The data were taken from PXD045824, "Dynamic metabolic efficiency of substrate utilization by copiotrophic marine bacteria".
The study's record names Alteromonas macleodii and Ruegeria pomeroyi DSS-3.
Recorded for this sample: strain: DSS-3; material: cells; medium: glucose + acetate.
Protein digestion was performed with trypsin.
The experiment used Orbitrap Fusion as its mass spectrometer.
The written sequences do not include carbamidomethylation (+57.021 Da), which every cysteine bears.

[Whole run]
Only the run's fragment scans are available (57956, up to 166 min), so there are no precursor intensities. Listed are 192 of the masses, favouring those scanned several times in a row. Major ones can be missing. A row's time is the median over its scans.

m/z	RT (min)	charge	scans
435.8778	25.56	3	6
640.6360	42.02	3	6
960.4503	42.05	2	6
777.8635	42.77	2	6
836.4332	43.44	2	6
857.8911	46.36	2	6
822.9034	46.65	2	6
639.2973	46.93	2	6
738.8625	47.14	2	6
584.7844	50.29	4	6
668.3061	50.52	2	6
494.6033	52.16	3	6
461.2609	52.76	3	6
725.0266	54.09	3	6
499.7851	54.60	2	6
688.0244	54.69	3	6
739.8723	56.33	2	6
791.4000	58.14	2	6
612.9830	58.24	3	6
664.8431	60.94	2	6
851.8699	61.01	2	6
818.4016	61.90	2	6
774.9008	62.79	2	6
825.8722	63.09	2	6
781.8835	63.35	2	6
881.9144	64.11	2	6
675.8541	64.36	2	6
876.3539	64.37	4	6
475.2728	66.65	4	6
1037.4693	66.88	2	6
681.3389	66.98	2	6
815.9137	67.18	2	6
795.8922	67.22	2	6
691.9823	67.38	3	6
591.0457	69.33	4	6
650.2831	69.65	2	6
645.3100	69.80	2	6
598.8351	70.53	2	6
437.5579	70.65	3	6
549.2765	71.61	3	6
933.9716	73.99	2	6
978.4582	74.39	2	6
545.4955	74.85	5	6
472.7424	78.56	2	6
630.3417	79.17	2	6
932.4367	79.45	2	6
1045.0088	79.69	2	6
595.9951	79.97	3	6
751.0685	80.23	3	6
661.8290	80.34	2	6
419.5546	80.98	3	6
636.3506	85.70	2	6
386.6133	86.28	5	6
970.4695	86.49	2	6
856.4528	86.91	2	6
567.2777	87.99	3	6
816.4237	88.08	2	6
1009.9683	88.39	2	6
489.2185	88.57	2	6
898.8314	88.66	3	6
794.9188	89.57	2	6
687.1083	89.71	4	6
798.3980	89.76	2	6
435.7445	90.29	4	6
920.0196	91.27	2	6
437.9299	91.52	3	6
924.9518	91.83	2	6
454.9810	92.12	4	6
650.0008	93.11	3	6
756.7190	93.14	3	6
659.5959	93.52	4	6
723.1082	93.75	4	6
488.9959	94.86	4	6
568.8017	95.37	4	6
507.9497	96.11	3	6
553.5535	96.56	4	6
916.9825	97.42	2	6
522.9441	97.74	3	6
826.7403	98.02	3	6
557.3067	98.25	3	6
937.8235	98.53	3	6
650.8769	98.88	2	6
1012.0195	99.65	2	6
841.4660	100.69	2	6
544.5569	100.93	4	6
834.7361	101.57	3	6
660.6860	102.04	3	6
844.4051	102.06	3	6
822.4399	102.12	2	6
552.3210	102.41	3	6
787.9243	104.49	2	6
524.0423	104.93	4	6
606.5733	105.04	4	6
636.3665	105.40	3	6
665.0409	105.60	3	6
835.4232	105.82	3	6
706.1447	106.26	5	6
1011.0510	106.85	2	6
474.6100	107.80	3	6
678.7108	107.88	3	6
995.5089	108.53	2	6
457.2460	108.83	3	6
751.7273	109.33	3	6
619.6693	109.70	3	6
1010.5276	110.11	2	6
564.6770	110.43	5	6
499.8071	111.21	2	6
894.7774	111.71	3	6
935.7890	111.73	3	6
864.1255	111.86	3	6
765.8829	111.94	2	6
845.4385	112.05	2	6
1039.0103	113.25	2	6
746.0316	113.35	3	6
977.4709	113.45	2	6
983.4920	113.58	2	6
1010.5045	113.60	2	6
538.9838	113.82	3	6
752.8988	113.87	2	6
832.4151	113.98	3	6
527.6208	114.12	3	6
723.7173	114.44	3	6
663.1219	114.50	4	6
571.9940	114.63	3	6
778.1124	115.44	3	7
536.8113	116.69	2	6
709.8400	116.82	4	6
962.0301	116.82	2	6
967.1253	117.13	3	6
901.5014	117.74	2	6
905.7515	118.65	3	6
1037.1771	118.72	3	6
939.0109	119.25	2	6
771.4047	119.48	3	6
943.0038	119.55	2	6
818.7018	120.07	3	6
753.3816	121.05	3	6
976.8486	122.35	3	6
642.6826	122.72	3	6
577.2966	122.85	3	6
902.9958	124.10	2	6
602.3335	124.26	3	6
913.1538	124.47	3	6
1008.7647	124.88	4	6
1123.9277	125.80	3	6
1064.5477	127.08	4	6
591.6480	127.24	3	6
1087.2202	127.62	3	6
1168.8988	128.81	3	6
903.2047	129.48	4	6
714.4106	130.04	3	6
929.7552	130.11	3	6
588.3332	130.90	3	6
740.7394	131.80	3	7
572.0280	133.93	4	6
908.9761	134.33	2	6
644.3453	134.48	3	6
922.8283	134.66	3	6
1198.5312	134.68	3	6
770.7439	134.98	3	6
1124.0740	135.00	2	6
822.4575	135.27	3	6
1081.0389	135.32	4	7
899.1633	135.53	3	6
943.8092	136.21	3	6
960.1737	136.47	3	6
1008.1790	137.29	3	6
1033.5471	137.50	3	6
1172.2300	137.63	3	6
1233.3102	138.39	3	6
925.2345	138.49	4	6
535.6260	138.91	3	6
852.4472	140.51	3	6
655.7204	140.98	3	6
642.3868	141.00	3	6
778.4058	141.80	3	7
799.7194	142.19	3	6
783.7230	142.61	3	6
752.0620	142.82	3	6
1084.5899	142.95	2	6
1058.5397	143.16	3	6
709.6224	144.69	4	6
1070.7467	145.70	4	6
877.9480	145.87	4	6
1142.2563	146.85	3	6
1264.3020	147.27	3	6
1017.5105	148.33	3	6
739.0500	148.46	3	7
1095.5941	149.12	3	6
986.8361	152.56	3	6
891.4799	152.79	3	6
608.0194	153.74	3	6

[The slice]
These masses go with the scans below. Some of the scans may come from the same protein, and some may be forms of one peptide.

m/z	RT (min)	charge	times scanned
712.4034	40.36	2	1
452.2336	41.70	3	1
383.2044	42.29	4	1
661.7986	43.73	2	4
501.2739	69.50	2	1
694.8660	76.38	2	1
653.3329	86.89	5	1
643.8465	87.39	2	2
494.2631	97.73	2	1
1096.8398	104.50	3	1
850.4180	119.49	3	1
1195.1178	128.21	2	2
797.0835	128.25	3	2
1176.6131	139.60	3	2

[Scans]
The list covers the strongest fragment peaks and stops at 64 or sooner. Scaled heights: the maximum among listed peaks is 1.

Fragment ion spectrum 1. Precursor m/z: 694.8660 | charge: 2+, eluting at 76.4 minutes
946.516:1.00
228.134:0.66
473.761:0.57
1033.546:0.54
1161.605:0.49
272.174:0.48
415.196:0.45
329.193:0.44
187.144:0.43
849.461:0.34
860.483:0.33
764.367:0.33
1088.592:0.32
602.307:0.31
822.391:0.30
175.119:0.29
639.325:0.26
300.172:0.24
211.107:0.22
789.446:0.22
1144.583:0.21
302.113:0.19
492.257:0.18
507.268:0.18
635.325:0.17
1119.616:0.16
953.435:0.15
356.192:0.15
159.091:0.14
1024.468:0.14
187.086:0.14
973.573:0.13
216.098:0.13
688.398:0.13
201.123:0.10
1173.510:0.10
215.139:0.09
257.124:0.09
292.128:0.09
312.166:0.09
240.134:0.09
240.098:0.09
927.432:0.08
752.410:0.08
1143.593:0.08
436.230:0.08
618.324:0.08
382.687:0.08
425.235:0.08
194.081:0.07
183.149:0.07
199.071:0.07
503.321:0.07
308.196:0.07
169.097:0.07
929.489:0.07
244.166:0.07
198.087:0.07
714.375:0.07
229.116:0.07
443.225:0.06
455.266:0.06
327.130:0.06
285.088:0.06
Interpretation: VQQSPPIFYPGR
Assignment confidence: 90%
Runners-up: none
Protein: Uncharacterized protein (SPO2084, Q5LRP1)
Ion assignments:
946.516: y8
228.134: b2
473.761: y8^2
1033.546: y9
1161.605: y10
329.193: y3
849.461: y7
175.119: y1
639.325: y5
211.107: b2-NH3
1144.583: y10-NH3
492.257: y4
356.192: b3
216.098: QS internal
257.124: QQ internal
312.166: y3-NH3
752.410: y6
1143.593: y10-H2O
425.235: y7^2
308.196: PPI internal
929.489: y8-NH3
198.087: QS-H2O internal
443.225: b4
455.266: PPIF internal
Probable co-eluting peptide: HGALGAQEYQAMGYPAAGMR (3+, m/z 693.66): b5 436.230, b6 507.268, y6 602.307, b7 635.325, b8 764.367, y8 822.391, b9 927.432, y9 953.435, y10 1024.468

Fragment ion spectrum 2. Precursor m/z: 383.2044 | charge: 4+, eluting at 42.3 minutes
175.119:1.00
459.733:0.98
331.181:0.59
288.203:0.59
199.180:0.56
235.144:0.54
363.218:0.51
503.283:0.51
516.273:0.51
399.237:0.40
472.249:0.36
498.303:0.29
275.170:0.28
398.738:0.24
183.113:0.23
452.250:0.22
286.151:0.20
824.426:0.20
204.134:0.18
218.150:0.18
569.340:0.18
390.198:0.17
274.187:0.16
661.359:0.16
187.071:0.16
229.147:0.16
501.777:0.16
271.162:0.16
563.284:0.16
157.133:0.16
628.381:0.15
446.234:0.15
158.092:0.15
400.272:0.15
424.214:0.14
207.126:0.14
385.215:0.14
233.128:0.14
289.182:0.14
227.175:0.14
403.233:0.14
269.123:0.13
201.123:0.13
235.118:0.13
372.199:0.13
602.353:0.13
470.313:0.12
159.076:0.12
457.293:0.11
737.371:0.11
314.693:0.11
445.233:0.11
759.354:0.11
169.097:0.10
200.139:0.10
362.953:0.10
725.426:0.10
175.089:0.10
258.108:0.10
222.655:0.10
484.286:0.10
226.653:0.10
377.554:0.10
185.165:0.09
Interpretation: SRLDQHPHVGDIR
Assignment confidence: 60%
Runners-up: none
Protein: Aminotransferase, class III (SPO1401, Q5LTL3), if the peptide is right
Ion assignments:
175.119: y1
288.203: y2
472.249: b4
271.162: y5-H2O^2
158.092: y1-NH3
385.215: y3-H2O
403.233: y3
737.371: b6
Probable co-eluting peptide: ERLVAQYAAK (3+, m/z 383.55): y2 218.150, b2 286.151, b3 399.237, y4 452.250, b4 498.303, b5 569.340

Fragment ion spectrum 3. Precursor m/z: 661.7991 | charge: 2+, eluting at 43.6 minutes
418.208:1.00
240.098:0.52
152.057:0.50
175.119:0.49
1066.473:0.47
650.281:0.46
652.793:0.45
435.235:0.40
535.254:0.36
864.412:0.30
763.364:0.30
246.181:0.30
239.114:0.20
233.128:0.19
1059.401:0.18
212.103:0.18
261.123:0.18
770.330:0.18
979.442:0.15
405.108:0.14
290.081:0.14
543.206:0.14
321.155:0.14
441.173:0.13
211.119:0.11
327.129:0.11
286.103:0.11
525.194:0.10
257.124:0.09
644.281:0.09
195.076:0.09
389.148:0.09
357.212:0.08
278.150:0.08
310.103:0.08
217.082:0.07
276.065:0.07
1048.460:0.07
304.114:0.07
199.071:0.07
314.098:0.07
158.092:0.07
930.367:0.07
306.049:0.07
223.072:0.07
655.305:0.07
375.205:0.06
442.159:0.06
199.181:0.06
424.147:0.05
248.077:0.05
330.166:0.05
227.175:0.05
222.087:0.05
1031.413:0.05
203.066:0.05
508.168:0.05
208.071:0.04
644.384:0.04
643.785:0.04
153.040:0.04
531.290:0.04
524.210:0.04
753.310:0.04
Interpretation: QQSDTLDCEVK
Assignment confidence: 99%
Runners-up: none
Protein: Uncharacterized protein (SPO2084, Q5LRP1)
Ion assignments:
240.098: b2-NH3
1066.473: y9
650.281: y5
652.793: p-H2O^2
535.254: y4
864.412: y7
763.364: y6
246.181: y2
239.114: b2-H2O
1059.401: b9-H2O
770.330: b7-H2O
979.442: y8
405.108: DCE internal
290.081: CE internal
543.206: b5-NH3
441.173: b4-H2O
327.129: b3-NH3
286.103: SDT-H2O internal
257.124: b2
389.148: LDC internal
357.212: y3-H2O
217.082: DT internal
276.065: DC internal
1048.460: y9-H2O
304.114: SDT internal
199.071: DT-H2O internal
930.367: b8-H2O
655.305: b6-H2O
442.159: b4-NH3
330.166: DTL internal
203.066: SD internal

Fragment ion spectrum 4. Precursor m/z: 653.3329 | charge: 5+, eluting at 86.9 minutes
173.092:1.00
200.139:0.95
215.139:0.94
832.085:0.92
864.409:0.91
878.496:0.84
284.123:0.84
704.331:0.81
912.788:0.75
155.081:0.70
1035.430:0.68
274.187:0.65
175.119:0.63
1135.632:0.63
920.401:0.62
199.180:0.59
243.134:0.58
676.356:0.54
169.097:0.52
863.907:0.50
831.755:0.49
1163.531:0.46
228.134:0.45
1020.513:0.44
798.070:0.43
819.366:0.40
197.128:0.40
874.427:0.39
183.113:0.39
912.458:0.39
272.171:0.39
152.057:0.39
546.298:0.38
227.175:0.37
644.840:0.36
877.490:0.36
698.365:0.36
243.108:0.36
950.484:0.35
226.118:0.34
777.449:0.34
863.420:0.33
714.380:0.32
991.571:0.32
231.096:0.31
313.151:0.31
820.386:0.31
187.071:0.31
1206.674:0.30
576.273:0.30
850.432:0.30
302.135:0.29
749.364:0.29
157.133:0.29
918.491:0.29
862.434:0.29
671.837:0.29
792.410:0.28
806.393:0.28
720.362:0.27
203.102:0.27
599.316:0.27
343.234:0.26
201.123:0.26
Interpretation: ATELLNQTGGHLRPALADLQKDTDQGRENT
Assignment confidence: 90%
Runners-up: none
Protein: Glucokinase regulator-related protein (SPO1840, Q5LSC8)
Ion assignments:
173.092: b2
832.085: y23^3 M+1
284.123: b3-H2O
704.331: y6
912.788: y25^3 M+1
155.081: b2-H2O
1035.430: y9
920.401: y8
831.755: y23^3
1163.531: y10
798.070: y22^3
819.366: y7
874.427: y24^3
912.458: y25^3
714.380: y19^3
576.273: y5
302.135: b3

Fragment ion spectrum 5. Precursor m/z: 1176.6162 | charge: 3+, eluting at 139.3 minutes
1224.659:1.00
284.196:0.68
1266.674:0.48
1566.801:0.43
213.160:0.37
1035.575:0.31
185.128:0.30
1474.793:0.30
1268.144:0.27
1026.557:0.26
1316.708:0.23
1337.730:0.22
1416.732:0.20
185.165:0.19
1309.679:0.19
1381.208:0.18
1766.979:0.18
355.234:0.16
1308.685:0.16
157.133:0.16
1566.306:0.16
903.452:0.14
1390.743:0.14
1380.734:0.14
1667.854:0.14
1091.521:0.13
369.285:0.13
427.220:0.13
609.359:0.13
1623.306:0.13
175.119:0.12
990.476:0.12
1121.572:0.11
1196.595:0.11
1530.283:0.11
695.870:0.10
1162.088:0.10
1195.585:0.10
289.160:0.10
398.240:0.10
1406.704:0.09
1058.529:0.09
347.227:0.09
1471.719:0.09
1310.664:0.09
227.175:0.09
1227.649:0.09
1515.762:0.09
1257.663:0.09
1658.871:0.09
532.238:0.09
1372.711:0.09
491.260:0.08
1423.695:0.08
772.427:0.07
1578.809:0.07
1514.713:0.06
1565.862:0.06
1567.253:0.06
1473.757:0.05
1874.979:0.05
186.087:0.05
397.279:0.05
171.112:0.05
Interpretation: unassigned

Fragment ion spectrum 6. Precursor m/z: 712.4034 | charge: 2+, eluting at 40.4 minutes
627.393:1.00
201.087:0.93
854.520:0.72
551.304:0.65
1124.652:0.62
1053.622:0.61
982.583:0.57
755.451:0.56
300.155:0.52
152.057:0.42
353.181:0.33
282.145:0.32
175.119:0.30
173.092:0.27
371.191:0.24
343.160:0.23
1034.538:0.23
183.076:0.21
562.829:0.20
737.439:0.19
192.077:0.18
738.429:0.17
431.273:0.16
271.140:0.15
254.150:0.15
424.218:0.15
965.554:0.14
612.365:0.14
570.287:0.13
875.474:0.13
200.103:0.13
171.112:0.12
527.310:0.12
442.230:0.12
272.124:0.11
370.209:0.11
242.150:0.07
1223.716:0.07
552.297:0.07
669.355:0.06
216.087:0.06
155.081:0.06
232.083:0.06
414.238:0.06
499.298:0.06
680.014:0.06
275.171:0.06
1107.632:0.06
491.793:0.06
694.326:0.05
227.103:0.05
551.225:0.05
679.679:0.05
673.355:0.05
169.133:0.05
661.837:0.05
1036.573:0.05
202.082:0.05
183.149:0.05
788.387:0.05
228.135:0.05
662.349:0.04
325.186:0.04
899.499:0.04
Interpretation: EAVAAQVQPVRGAK
Assignment confidence: 99%
Runners-up: none
Protein: Uncharacterized protein (SPO2084, Q5LRP1)
Ion assignments:
627.393: y6
201.087: b2
854.520: y8
1124.652: y11
1053.622: y10
982.583: y9
755.451: y7
300.155: b3
353.181: b4-H2O
282.145: b3-H2O
173.092: a2
371.191: b4
183.076: b2-H2O
562.829: y11^2
738.429: y7-NH3
431.273: y4
271.140: AAQ internal
424.218: b5-H2O
965.554: y9-NH3
612.365: y12^2
570.287: b6
200.103: AQ internal
171.112: AV internal
527.310: y10^2
442.230: b5
370.209: VAAQ internal
242.150: AVA internal
1223.716: y12
669.355: b7
275.171: y3
1107.632: y11-NH3
491.793: y9^2
228.135: QV internal
325.186: VQP internal

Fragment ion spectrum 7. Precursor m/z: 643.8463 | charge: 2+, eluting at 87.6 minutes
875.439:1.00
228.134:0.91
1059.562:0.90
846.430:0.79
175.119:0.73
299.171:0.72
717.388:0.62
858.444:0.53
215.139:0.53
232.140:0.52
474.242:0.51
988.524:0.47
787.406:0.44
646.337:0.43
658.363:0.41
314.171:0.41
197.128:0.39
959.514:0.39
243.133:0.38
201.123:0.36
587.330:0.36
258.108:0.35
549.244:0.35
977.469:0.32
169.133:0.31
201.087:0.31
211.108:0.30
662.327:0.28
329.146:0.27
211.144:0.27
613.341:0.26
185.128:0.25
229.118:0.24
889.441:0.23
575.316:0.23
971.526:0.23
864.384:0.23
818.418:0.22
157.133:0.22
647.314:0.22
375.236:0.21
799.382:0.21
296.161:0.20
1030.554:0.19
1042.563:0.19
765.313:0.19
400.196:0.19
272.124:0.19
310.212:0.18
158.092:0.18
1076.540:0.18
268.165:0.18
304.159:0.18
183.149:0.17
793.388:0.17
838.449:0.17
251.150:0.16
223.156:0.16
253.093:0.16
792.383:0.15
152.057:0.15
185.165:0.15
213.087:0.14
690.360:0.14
Interpretation: VQALGGAMEAALR
Assignment confidence: 99%
Runners-up: none
Protein: Aminotransferase, class III (SPO1401, Q5LTL3)
Ion assignments:
875.439: y9
228.134: b2
1059.562: y11
175.119: y1
299.171: b3
988.524: y10
211.108: b2-NH3
818.418: y8
272.124: EAA internal
158.092: y1-NH3
690.360: y6
Probable co-eluting peptide: GAEALEAAAESIR (2+, m/z 644.33): b3 258.108, b4 329.146, y3 375.236, y5 575.316, y7 717.388, y8 846.430, y9 959.514, y10 1030.554

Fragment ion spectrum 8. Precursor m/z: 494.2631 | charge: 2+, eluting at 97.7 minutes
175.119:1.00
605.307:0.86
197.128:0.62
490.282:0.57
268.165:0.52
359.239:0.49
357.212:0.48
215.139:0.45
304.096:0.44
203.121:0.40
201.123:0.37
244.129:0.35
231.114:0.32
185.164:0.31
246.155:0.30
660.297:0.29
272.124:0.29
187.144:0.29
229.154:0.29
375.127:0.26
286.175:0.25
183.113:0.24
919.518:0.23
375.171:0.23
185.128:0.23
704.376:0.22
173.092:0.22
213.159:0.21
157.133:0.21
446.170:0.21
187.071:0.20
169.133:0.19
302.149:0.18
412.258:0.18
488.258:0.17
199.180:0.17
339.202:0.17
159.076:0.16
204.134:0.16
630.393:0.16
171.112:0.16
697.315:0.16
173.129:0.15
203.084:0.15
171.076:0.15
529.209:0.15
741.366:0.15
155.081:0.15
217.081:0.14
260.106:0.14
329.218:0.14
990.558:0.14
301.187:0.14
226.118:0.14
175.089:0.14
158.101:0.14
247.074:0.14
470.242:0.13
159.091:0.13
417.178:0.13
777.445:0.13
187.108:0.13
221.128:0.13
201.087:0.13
Interpretation: LTAAMGDVLP
Assignment confidence: 99%
Runners-up: none
Protein: Aminotransferase, class III (SPO1401, Q5LTL3)
Ion assignments:
197.128: b2-H2O
268.165: b3-H2O
357.212: b4
215.139: b2
304.096: MGD internal
244.129: TAA internal
660.297: b7
272.124: GDV internal
187.144: a2
229.154: y2
286.175: b3
375.171: TAAM internal
488.258: b5
339.202: b4-H2O
741.366: b8-H2O
260.106: AMG internal
329.218: a4
226.118: TAA-H2O internal
470.242: b5-H2O

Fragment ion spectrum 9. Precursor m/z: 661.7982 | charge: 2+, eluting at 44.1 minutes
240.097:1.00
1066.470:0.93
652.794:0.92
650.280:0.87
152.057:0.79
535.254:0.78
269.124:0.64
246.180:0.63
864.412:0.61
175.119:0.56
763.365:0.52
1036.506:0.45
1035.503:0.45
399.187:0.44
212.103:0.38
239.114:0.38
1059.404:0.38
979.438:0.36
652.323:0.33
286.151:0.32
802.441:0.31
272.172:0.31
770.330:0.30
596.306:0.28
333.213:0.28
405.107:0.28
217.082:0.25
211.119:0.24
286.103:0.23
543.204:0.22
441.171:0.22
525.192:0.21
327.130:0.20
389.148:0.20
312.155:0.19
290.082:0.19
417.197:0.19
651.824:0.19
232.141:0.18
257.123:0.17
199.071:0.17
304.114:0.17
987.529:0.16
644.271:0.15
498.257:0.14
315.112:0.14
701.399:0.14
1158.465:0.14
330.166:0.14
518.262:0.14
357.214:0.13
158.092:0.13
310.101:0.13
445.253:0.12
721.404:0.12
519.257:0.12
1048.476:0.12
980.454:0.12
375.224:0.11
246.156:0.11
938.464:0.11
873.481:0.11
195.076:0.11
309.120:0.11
The same precursor as scan 3. Shared peaks include scan 3's b2, y2, y4, y5, y6, y7, y8 and y9.
Interpretation: QQSDTLDCEVK
Assignment confidence: 99%
Runners-up: none
Protein: Uncharacterized protein (SPO2084, Q5LRP1)
Ion assignments:
240.097: b2-NH3
1066.470: y9
652.794: p-H2O^2
650.280: y5
535.254: y4
246.180: y2
864.412: y7
763.365: y6
239.114: b2-H2O
1059.404: b9-H2O
979.438: y8
770.330: b7-H2O
405.107: DCE internal
217.082: DT internal
286.103: SDT-H2O internal
543.204: b5-NH3
441.171: b4-H2O
327.130: b3-NH3
389.148: LDC internal
312.155: DTL-H2O internal
290.082: CE internal
417.197: SDTL internal
257.123: b2
199.071: DT-H2O internal
304.114: SDT internal
1158.465: b10-H2O
330.166: DTL internal
357.214: y3-H2O
375.224: y3

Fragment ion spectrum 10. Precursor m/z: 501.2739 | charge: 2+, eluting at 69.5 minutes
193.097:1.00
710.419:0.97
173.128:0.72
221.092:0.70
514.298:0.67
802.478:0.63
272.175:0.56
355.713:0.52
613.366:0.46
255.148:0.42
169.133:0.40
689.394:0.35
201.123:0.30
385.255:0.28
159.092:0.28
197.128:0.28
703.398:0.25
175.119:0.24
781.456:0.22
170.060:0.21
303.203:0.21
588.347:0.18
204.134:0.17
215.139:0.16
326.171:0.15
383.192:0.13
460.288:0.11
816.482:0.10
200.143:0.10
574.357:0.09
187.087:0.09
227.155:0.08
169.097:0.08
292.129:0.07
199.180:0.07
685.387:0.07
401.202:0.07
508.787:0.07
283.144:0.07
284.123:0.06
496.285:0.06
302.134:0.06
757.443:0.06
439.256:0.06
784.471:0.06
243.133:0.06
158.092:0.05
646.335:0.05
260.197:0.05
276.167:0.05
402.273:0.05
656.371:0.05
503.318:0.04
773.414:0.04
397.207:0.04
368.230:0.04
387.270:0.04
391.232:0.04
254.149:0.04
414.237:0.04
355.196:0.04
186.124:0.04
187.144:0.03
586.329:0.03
Interpretation: GYAPVELPR
Assignment confidence: 99%
Runners-up: none
Protein: Uncharacterized protein (SPO2084, Q5LRP1)
Ion assignments:
193.097: a2
710.419: y6
221.092: b2
514.298: y4
272.175: y2
355.713: y6^2
613.366: y5
255.148: y2-NH3
169.133: PV-CO internal
385.255: y3
197.128: PV internal
175.119: y1
781.456: y7
215.139: EL-CO internal
326.171: PVE internal
169.097: AP internal
292.129: b3
496.285: y4-H2O
439.256: PVEL internal
243.133: EL internal
158.092: y1-NH3
397.207: APVE internal
368.230: y3-NH3
391.232: y7^2
Probable co-eluting peptide: WIEATVVGK (2+, m/z 501.78): y2 204.134, y3 303.203, y4 402.273, y5 503.318, y6 574.357, y7 703.398, y8 816.482

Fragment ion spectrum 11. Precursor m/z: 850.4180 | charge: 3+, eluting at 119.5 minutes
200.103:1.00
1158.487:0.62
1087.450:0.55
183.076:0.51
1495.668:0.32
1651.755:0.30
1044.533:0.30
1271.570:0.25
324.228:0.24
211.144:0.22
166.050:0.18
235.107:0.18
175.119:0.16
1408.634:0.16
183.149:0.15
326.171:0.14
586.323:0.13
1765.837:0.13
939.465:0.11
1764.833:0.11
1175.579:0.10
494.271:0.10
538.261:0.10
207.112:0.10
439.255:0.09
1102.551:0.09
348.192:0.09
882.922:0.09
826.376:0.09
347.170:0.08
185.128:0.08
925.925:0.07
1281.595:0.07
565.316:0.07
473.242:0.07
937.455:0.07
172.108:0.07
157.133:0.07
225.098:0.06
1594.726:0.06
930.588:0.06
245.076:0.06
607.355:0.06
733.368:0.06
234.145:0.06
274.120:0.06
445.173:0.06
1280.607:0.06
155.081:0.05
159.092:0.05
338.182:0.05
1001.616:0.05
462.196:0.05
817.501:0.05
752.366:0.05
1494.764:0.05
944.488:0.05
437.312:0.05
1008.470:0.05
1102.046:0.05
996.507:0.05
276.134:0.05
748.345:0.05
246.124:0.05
Interpretation: AQFDPLLIGVSHIAPCYEYAER
Assignment confidence: 99%
Runners-up: none
Protein: Aminotransferase, class III (SPO1401, Q5LTL3)
Ion assignments:
200.103: b2
1158.487: y9
1087.450: y8
183.076: b2-NH3
1495.668: y12
1651.755: y14
1044.533: y18^2
1271.570: y10
324.228: PLL internal
211.144: PL internal
235.107: YA internal
175.119: y1
1408.634: y11
183.149: PL-CO internal
326.171: DPL internal
1765.837: y15 M+1
939.465: y16^2
1764.833: y15
1175.579: y20^2
538.261: y4
207.112: YA-CO internal
439.255: DPLL internal
1102.551: y19^2 M+1
882.922: y15^2
826.376: y14^2
347.170: b3
185.128: IA internal
473.242: FDPL internal
172.108: a2
157.133: IA-CO internal
225.098: SH internal
1594.726: y13
445.173: b4-NH3
338.182: SHI internal
462.196: b4
437.312: PLLI internal
1102.046: y19^2
276.134: QF internal

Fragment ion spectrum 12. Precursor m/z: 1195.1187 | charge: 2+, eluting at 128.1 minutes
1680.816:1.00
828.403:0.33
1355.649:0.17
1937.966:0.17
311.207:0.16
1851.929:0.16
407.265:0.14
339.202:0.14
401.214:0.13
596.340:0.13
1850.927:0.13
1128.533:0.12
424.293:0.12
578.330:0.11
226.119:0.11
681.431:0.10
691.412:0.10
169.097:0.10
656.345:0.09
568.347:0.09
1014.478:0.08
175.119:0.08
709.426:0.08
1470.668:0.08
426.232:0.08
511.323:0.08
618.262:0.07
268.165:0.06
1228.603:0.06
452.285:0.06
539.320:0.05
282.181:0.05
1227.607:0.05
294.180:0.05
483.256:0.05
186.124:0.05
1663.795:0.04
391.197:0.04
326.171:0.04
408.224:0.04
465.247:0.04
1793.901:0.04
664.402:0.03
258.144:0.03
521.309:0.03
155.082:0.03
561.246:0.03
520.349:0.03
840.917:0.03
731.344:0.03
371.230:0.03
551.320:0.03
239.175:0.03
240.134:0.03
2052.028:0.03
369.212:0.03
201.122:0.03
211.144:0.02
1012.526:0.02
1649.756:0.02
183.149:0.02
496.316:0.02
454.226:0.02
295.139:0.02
Interpretation: LGPALSGLPLDQVNWPLGCPER
Assignment confidence: 99%
Runners-up: none
Protein: Glycosyl transferase CAP10 domain-containing protein (SPO0898, Q5LV04)
Ion assignments:
1680.816: y14
828.403: y7
1355.649: y11
1937.966: y17
311.207: a4
1851.929: y16 M+1
339.202: b4
401.214: y3
596.340: b7
1850.927: y16
1128.533: y9
424.293: a5
578.330: b7-H2O
226.119: GPA internal
681.431: a8
691.412: b8-H2O
169.097: PA internal
568.347: a7
1014.478: y8
175.119: y1
709.426: b8
1470.668: y12
426.232: PALSG internal
511.323: a6
618.262: y5
268.165: b3
1228.603: y10 M+1
452.285: b5
539.320: b6
282.181: PAL internal
1227.607: y10
1663.795: y14-NH3
326.171: PLD internal
1793.901: y15
258.144: LSG internal
521.309: b6-H2O
155.082: GP internal
561.246: y4
840.917: y14^2
731.344: y6
371.230: LSGL internal
240.134: LSG-H2O internal
369.212: PALS internal
201.122: LS internal
211.144: LP internal
183.149: LP-CO internal
454.226: PLDQ internal

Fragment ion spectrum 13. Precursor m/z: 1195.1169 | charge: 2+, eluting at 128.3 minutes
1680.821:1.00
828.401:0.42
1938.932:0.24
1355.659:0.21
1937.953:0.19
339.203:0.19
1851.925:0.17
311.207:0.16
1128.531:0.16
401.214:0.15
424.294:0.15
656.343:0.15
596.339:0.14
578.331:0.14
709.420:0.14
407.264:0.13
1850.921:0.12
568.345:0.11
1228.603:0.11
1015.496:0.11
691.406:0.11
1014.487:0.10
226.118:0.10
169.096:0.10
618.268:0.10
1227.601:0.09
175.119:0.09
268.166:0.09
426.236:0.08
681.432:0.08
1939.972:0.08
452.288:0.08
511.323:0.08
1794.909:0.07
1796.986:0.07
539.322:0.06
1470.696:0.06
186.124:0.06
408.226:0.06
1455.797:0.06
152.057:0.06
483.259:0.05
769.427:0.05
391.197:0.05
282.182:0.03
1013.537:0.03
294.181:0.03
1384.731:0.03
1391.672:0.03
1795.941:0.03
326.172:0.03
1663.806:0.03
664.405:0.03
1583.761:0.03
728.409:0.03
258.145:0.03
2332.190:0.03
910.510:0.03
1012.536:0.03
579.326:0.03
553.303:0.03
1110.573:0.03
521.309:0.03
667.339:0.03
Same precursor as scan 12 and at about the same time. Recurring here: that scan's y8, y9, y10, y11, y12, y14, y16 and y17.
Interpretation: LGPALSGLPLDQVNWPLGCPER
Assignment confidence: 99%
Runners-up: none
Protein: Glycosyl transferase CAP10 domain-containing protein (SPO0898, Q5LV04)
Ion assignments:
1680.821: y14
828.401: y7
1355.659: y11
1937.953: y17
339.203: b4
1851.925: y16 M+1
311.207: a4
1128.531: y9
401.214: y3
424.294: a5
596.339: b7
578.331: b7-H2O
709.420: b8
1850.921: y16
568.345: a7
1228.603: y10 M+1
1015.496: y8 M+1
691.406: b8-H2O
1014.487: y8
226.118: GPA internal
169.096: PA internal
618.268: y5
1227.601: y10
175.119: y1
268.166: b3
426.236: PALSG internal
681.432: a8
452.288: b5
511.323: a6
539.322: b6
1470.696: y12
282.182: PAL internal
326.172: PLD internal
1663.806: y14-NH3
1583.761: y13
258.145: LSG internal
553.303: PLDQV internal
521.309: b6-H2O
667.339: PLDQVN internal

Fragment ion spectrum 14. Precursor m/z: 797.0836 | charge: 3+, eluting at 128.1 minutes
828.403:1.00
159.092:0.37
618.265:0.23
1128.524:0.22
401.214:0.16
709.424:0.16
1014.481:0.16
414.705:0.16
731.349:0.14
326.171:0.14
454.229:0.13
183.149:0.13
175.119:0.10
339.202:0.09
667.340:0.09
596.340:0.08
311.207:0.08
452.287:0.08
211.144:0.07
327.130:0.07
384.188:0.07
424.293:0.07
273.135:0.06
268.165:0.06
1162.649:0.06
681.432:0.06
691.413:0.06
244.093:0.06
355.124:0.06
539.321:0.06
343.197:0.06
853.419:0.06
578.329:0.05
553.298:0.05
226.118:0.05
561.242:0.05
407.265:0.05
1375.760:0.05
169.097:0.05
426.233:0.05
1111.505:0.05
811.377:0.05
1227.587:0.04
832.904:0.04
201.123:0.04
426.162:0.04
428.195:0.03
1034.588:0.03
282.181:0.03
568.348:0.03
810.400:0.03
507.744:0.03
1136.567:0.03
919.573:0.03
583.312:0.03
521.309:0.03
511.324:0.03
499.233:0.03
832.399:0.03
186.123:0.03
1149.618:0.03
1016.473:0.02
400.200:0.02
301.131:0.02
Same neutral mass as scan 12, in a different charge state and at about the same time. The peaks in common include that scan's y3, y4, y5, y6, y7, y8, y9 and y10.
Interpretation: LGPALSGLPLDQVNWPLGCPER
Assignment confidence: 99%
Runners-up: none
Protein: Glycosyl transferase CAP10 domain-containing protein (SPO0898, Q5LV04)
Ion assignments:
828.403: y7
159.092: Imm-W
618.265: y5
1128.524: y9
401.214: y3
709.424: b8
1014.481: y8
414.705: y7^2
731.349: y6
326.171: PLD internal
454.229: PLDQ internal
183.149: LP-CO internal
175.119: y1
339.202: b4
667.340: PLDQVN internal
596.340: b7
311.207: a4
452.287: b5
211.144: LP internal
384.188: y3-NH3
424.293: a5
273.135: NW-CO internal
268.165: b3
1162.649: b12
681.432: a8
691.413: b8-H2O
244.093: DQ internal
539.321: b6
578.329: b7-H2O
553.298: PLDQV internal
226.118: GPA internal
561.242: y4
1375.760: b14
169.097: PA internal
426.233: PALSG internal
1111.505: y9-NH3
811.377: y7-NH3
1227.587: y10
832.904: y14-NH3^2 M+1
201.123: LS internal
428.195: PLGC internal
1034.588: b11
282.181: PAL internal
568.348: a7
810.400: y7-H2O
507.744: y8^2
521.309: b6-H2O
511.324: a6
499.233: y8-NH3^2
832.399: y14-NH3^2
400.200: VNW internal
301.131: NW internal

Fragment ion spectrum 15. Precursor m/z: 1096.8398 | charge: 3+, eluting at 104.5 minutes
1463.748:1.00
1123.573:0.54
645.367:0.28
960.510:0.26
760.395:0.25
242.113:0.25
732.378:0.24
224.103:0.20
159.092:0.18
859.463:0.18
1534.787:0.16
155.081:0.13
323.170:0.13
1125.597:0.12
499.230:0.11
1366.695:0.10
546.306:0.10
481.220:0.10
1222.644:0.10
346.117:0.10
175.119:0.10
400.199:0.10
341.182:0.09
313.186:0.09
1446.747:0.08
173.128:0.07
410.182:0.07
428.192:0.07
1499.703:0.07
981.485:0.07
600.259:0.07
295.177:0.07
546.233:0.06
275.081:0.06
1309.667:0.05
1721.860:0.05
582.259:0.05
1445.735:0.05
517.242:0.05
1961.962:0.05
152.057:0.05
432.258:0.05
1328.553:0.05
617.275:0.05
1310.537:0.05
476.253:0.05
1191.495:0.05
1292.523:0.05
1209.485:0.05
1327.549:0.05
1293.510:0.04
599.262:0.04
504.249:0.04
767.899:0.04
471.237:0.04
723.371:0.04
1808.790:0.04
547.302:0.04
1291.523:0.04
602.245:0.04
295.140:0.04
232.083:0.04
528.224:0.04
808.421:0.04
Interpretation: TVCNAAGQCYTTPGSWAPGSVYTVDVNSGLR
Assignment confidence: 99%
Runners-up: none
Protein: Uncharacterized protein (SPO2084, Q5LRP1)
Ion assignments:
1463.748: y14
1123.573: y10
645.367: y6
960.510: y9
760.395: y7
242.113: PGS internal
732.378: y14^2
224.103: PGS-H2O internal
159.092: Imm-W
859.463: y8
1534.787: y15
155.081: PG internal
499.230: PGSWA internal
1366.695: y13
1222.644: y11
346.117: CNA internal
175.119: y1
341.182: PGSV internal
1446.747: y14-H2O M+1
173.128: a2
428.192: PGSW internal
981.485: y19^2
546.233: b5
275.081: CN internal
1309.667: y12
1445.735: y14-H2O
1961.962: y19
432.258: y4
1328.553: b12 M+1
617.275: b6
1327.549: b12
599.262: b6-H2O
767.899: y15^2
723.371: y14-H2O^2
528.224: b5-H2O

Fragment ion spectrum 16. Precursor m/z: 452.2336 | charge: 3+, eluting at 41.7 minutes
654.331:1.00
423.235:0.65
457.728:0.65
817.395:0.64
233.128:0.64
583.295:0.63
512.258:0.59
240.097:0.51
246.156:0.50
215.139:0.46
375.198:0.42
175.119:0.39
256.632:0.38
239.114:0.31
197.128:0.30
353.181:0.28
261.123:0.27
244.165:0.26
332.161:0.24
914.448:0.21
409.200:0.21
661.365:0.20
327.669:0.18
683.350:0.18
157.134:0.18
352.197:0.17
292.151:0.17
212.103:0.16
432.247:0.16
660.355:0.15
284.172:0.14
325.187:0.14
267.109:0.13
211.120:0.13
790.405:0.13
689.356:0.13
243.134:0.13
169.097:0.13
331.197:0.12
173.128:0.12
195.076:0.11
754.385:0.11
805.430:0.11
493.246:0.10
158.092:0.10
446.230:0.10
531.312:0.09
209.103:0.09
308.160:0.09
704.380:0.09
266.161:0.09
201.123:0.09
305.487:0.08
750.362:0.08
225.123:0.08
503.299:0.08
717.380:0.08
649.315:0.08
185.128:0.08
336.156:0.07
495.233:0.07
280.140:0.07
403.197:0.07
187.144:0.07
Interpretation: QQLAPYAAHEAR
Assignment confidence: 99%
Runners-up: none
Protein: Glycosyl transferase CAP10 domain-containing protein (SPO0898, Q5LV04)
Ion assignments:
654.331: y6
423.235: b4-H2O
457.728: y8^2
817.395: y7
233.128: PY-CO internal
583.295: y5
512.258: y4
240.097: b2-NH3
246.156: y2
375.198: y3
175.119: y1
256.632: y4^2
239.114: b2-H2O
353.181: b3-NH3
261.123: PY internal
332.161: APY internal
914.448: y8
409.200: y7^2
327.669: y6^2
683.350: b6-H2O
157.134: LA-CO internal
352.197: b3-H2O
292.151: y5^2
267.109: HE internal
169.097: AP internal
754.385: b7-H2O
493.246: y9^2
158.092: y1-NH3
446.230: p-H2O^3
209.103: AH internal
185.128: LA internal
495.233: y4-NH3
280.140: AAH internal
403.197: APYA internal

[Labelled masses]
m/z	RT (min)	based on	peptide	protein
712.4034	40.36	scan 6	EAVAAQVQPVRGAK	Uncharacterized protein (Q5LRP1)
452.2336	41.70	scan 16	QQLAPYAAHEAR	Glycosyl transferase CAP10 domain-containing protein (Q5LV04)
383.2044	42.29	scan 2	SRLDQHPHVGDIR (uncertain)	Aminotransferase, class III (Q5LTL3), if the peptide is right
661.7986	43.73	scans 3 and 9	QQSDTLDCEVK	Uncharacterized protein (Q5LRP1)
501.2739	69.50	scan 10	GYAPVELPR	Uncharacterized protein (Q5LRP1)
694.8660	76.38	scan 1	VQQSPPIFYPGR	Uncharacterized protein (Q5LRP1)
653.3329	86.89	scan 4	ATELLNQTGGHLRPALADLQKDTDQGRENT	Glucokinase regulator-related protein (Q5LSC8)
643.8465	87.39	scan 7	VQALGGAMEAALR	Aminotransferase, class III (Q5LTL3)
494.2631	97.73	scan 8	LTAAMGDVLP	Aminotransferase, class III (Q5LTL3)
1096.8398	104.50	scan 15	TVCNAAGQCYTTPGSWAPGSVYTVDVNSGLR	Uncharacterized protein (Q5LRP1)
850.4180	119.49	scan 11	AQFDPLLIGVSHIAPCYEYAER	Aminotransferase, class III (Q5LTL3)
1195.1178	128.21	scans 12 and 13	LGPALSGLPLDQVNWPLGCPER	Glycosyl transferase CAP10 domain-containing protein (Q5LV04)
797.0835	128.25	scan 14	LGPALSGLPLDQVNWPLGCPER	Glycosyl transferase CAP10 domain-containing protein (Q5LV04)
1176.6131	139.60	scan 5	no label	-

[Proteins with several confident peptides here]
- Scans 1, 3, 6, 9, 10 and 15: 5 peptides of Uncharacterized protein (SPO2084, Q5LRP1). These scans cover residues 45-55, 66-108, 120-128 and 131-144 of its 171 residues.
- Scans 7, 8 and 11: 3 peptides of Aminotransferase, class III (SPO1401, Q5LTL3). These scans cover residues 150-171, 330-342 and 431-440 of its 440 residues. Scan 2 may belong here too.
- Scans 12, 13, 14 and 16: 2 peptides of Glycosyl transferase CAP10 domain-containing protein (SPO0898, Q5LV04). These scans cover residues 15-36 and 266-277 of its 286 residues.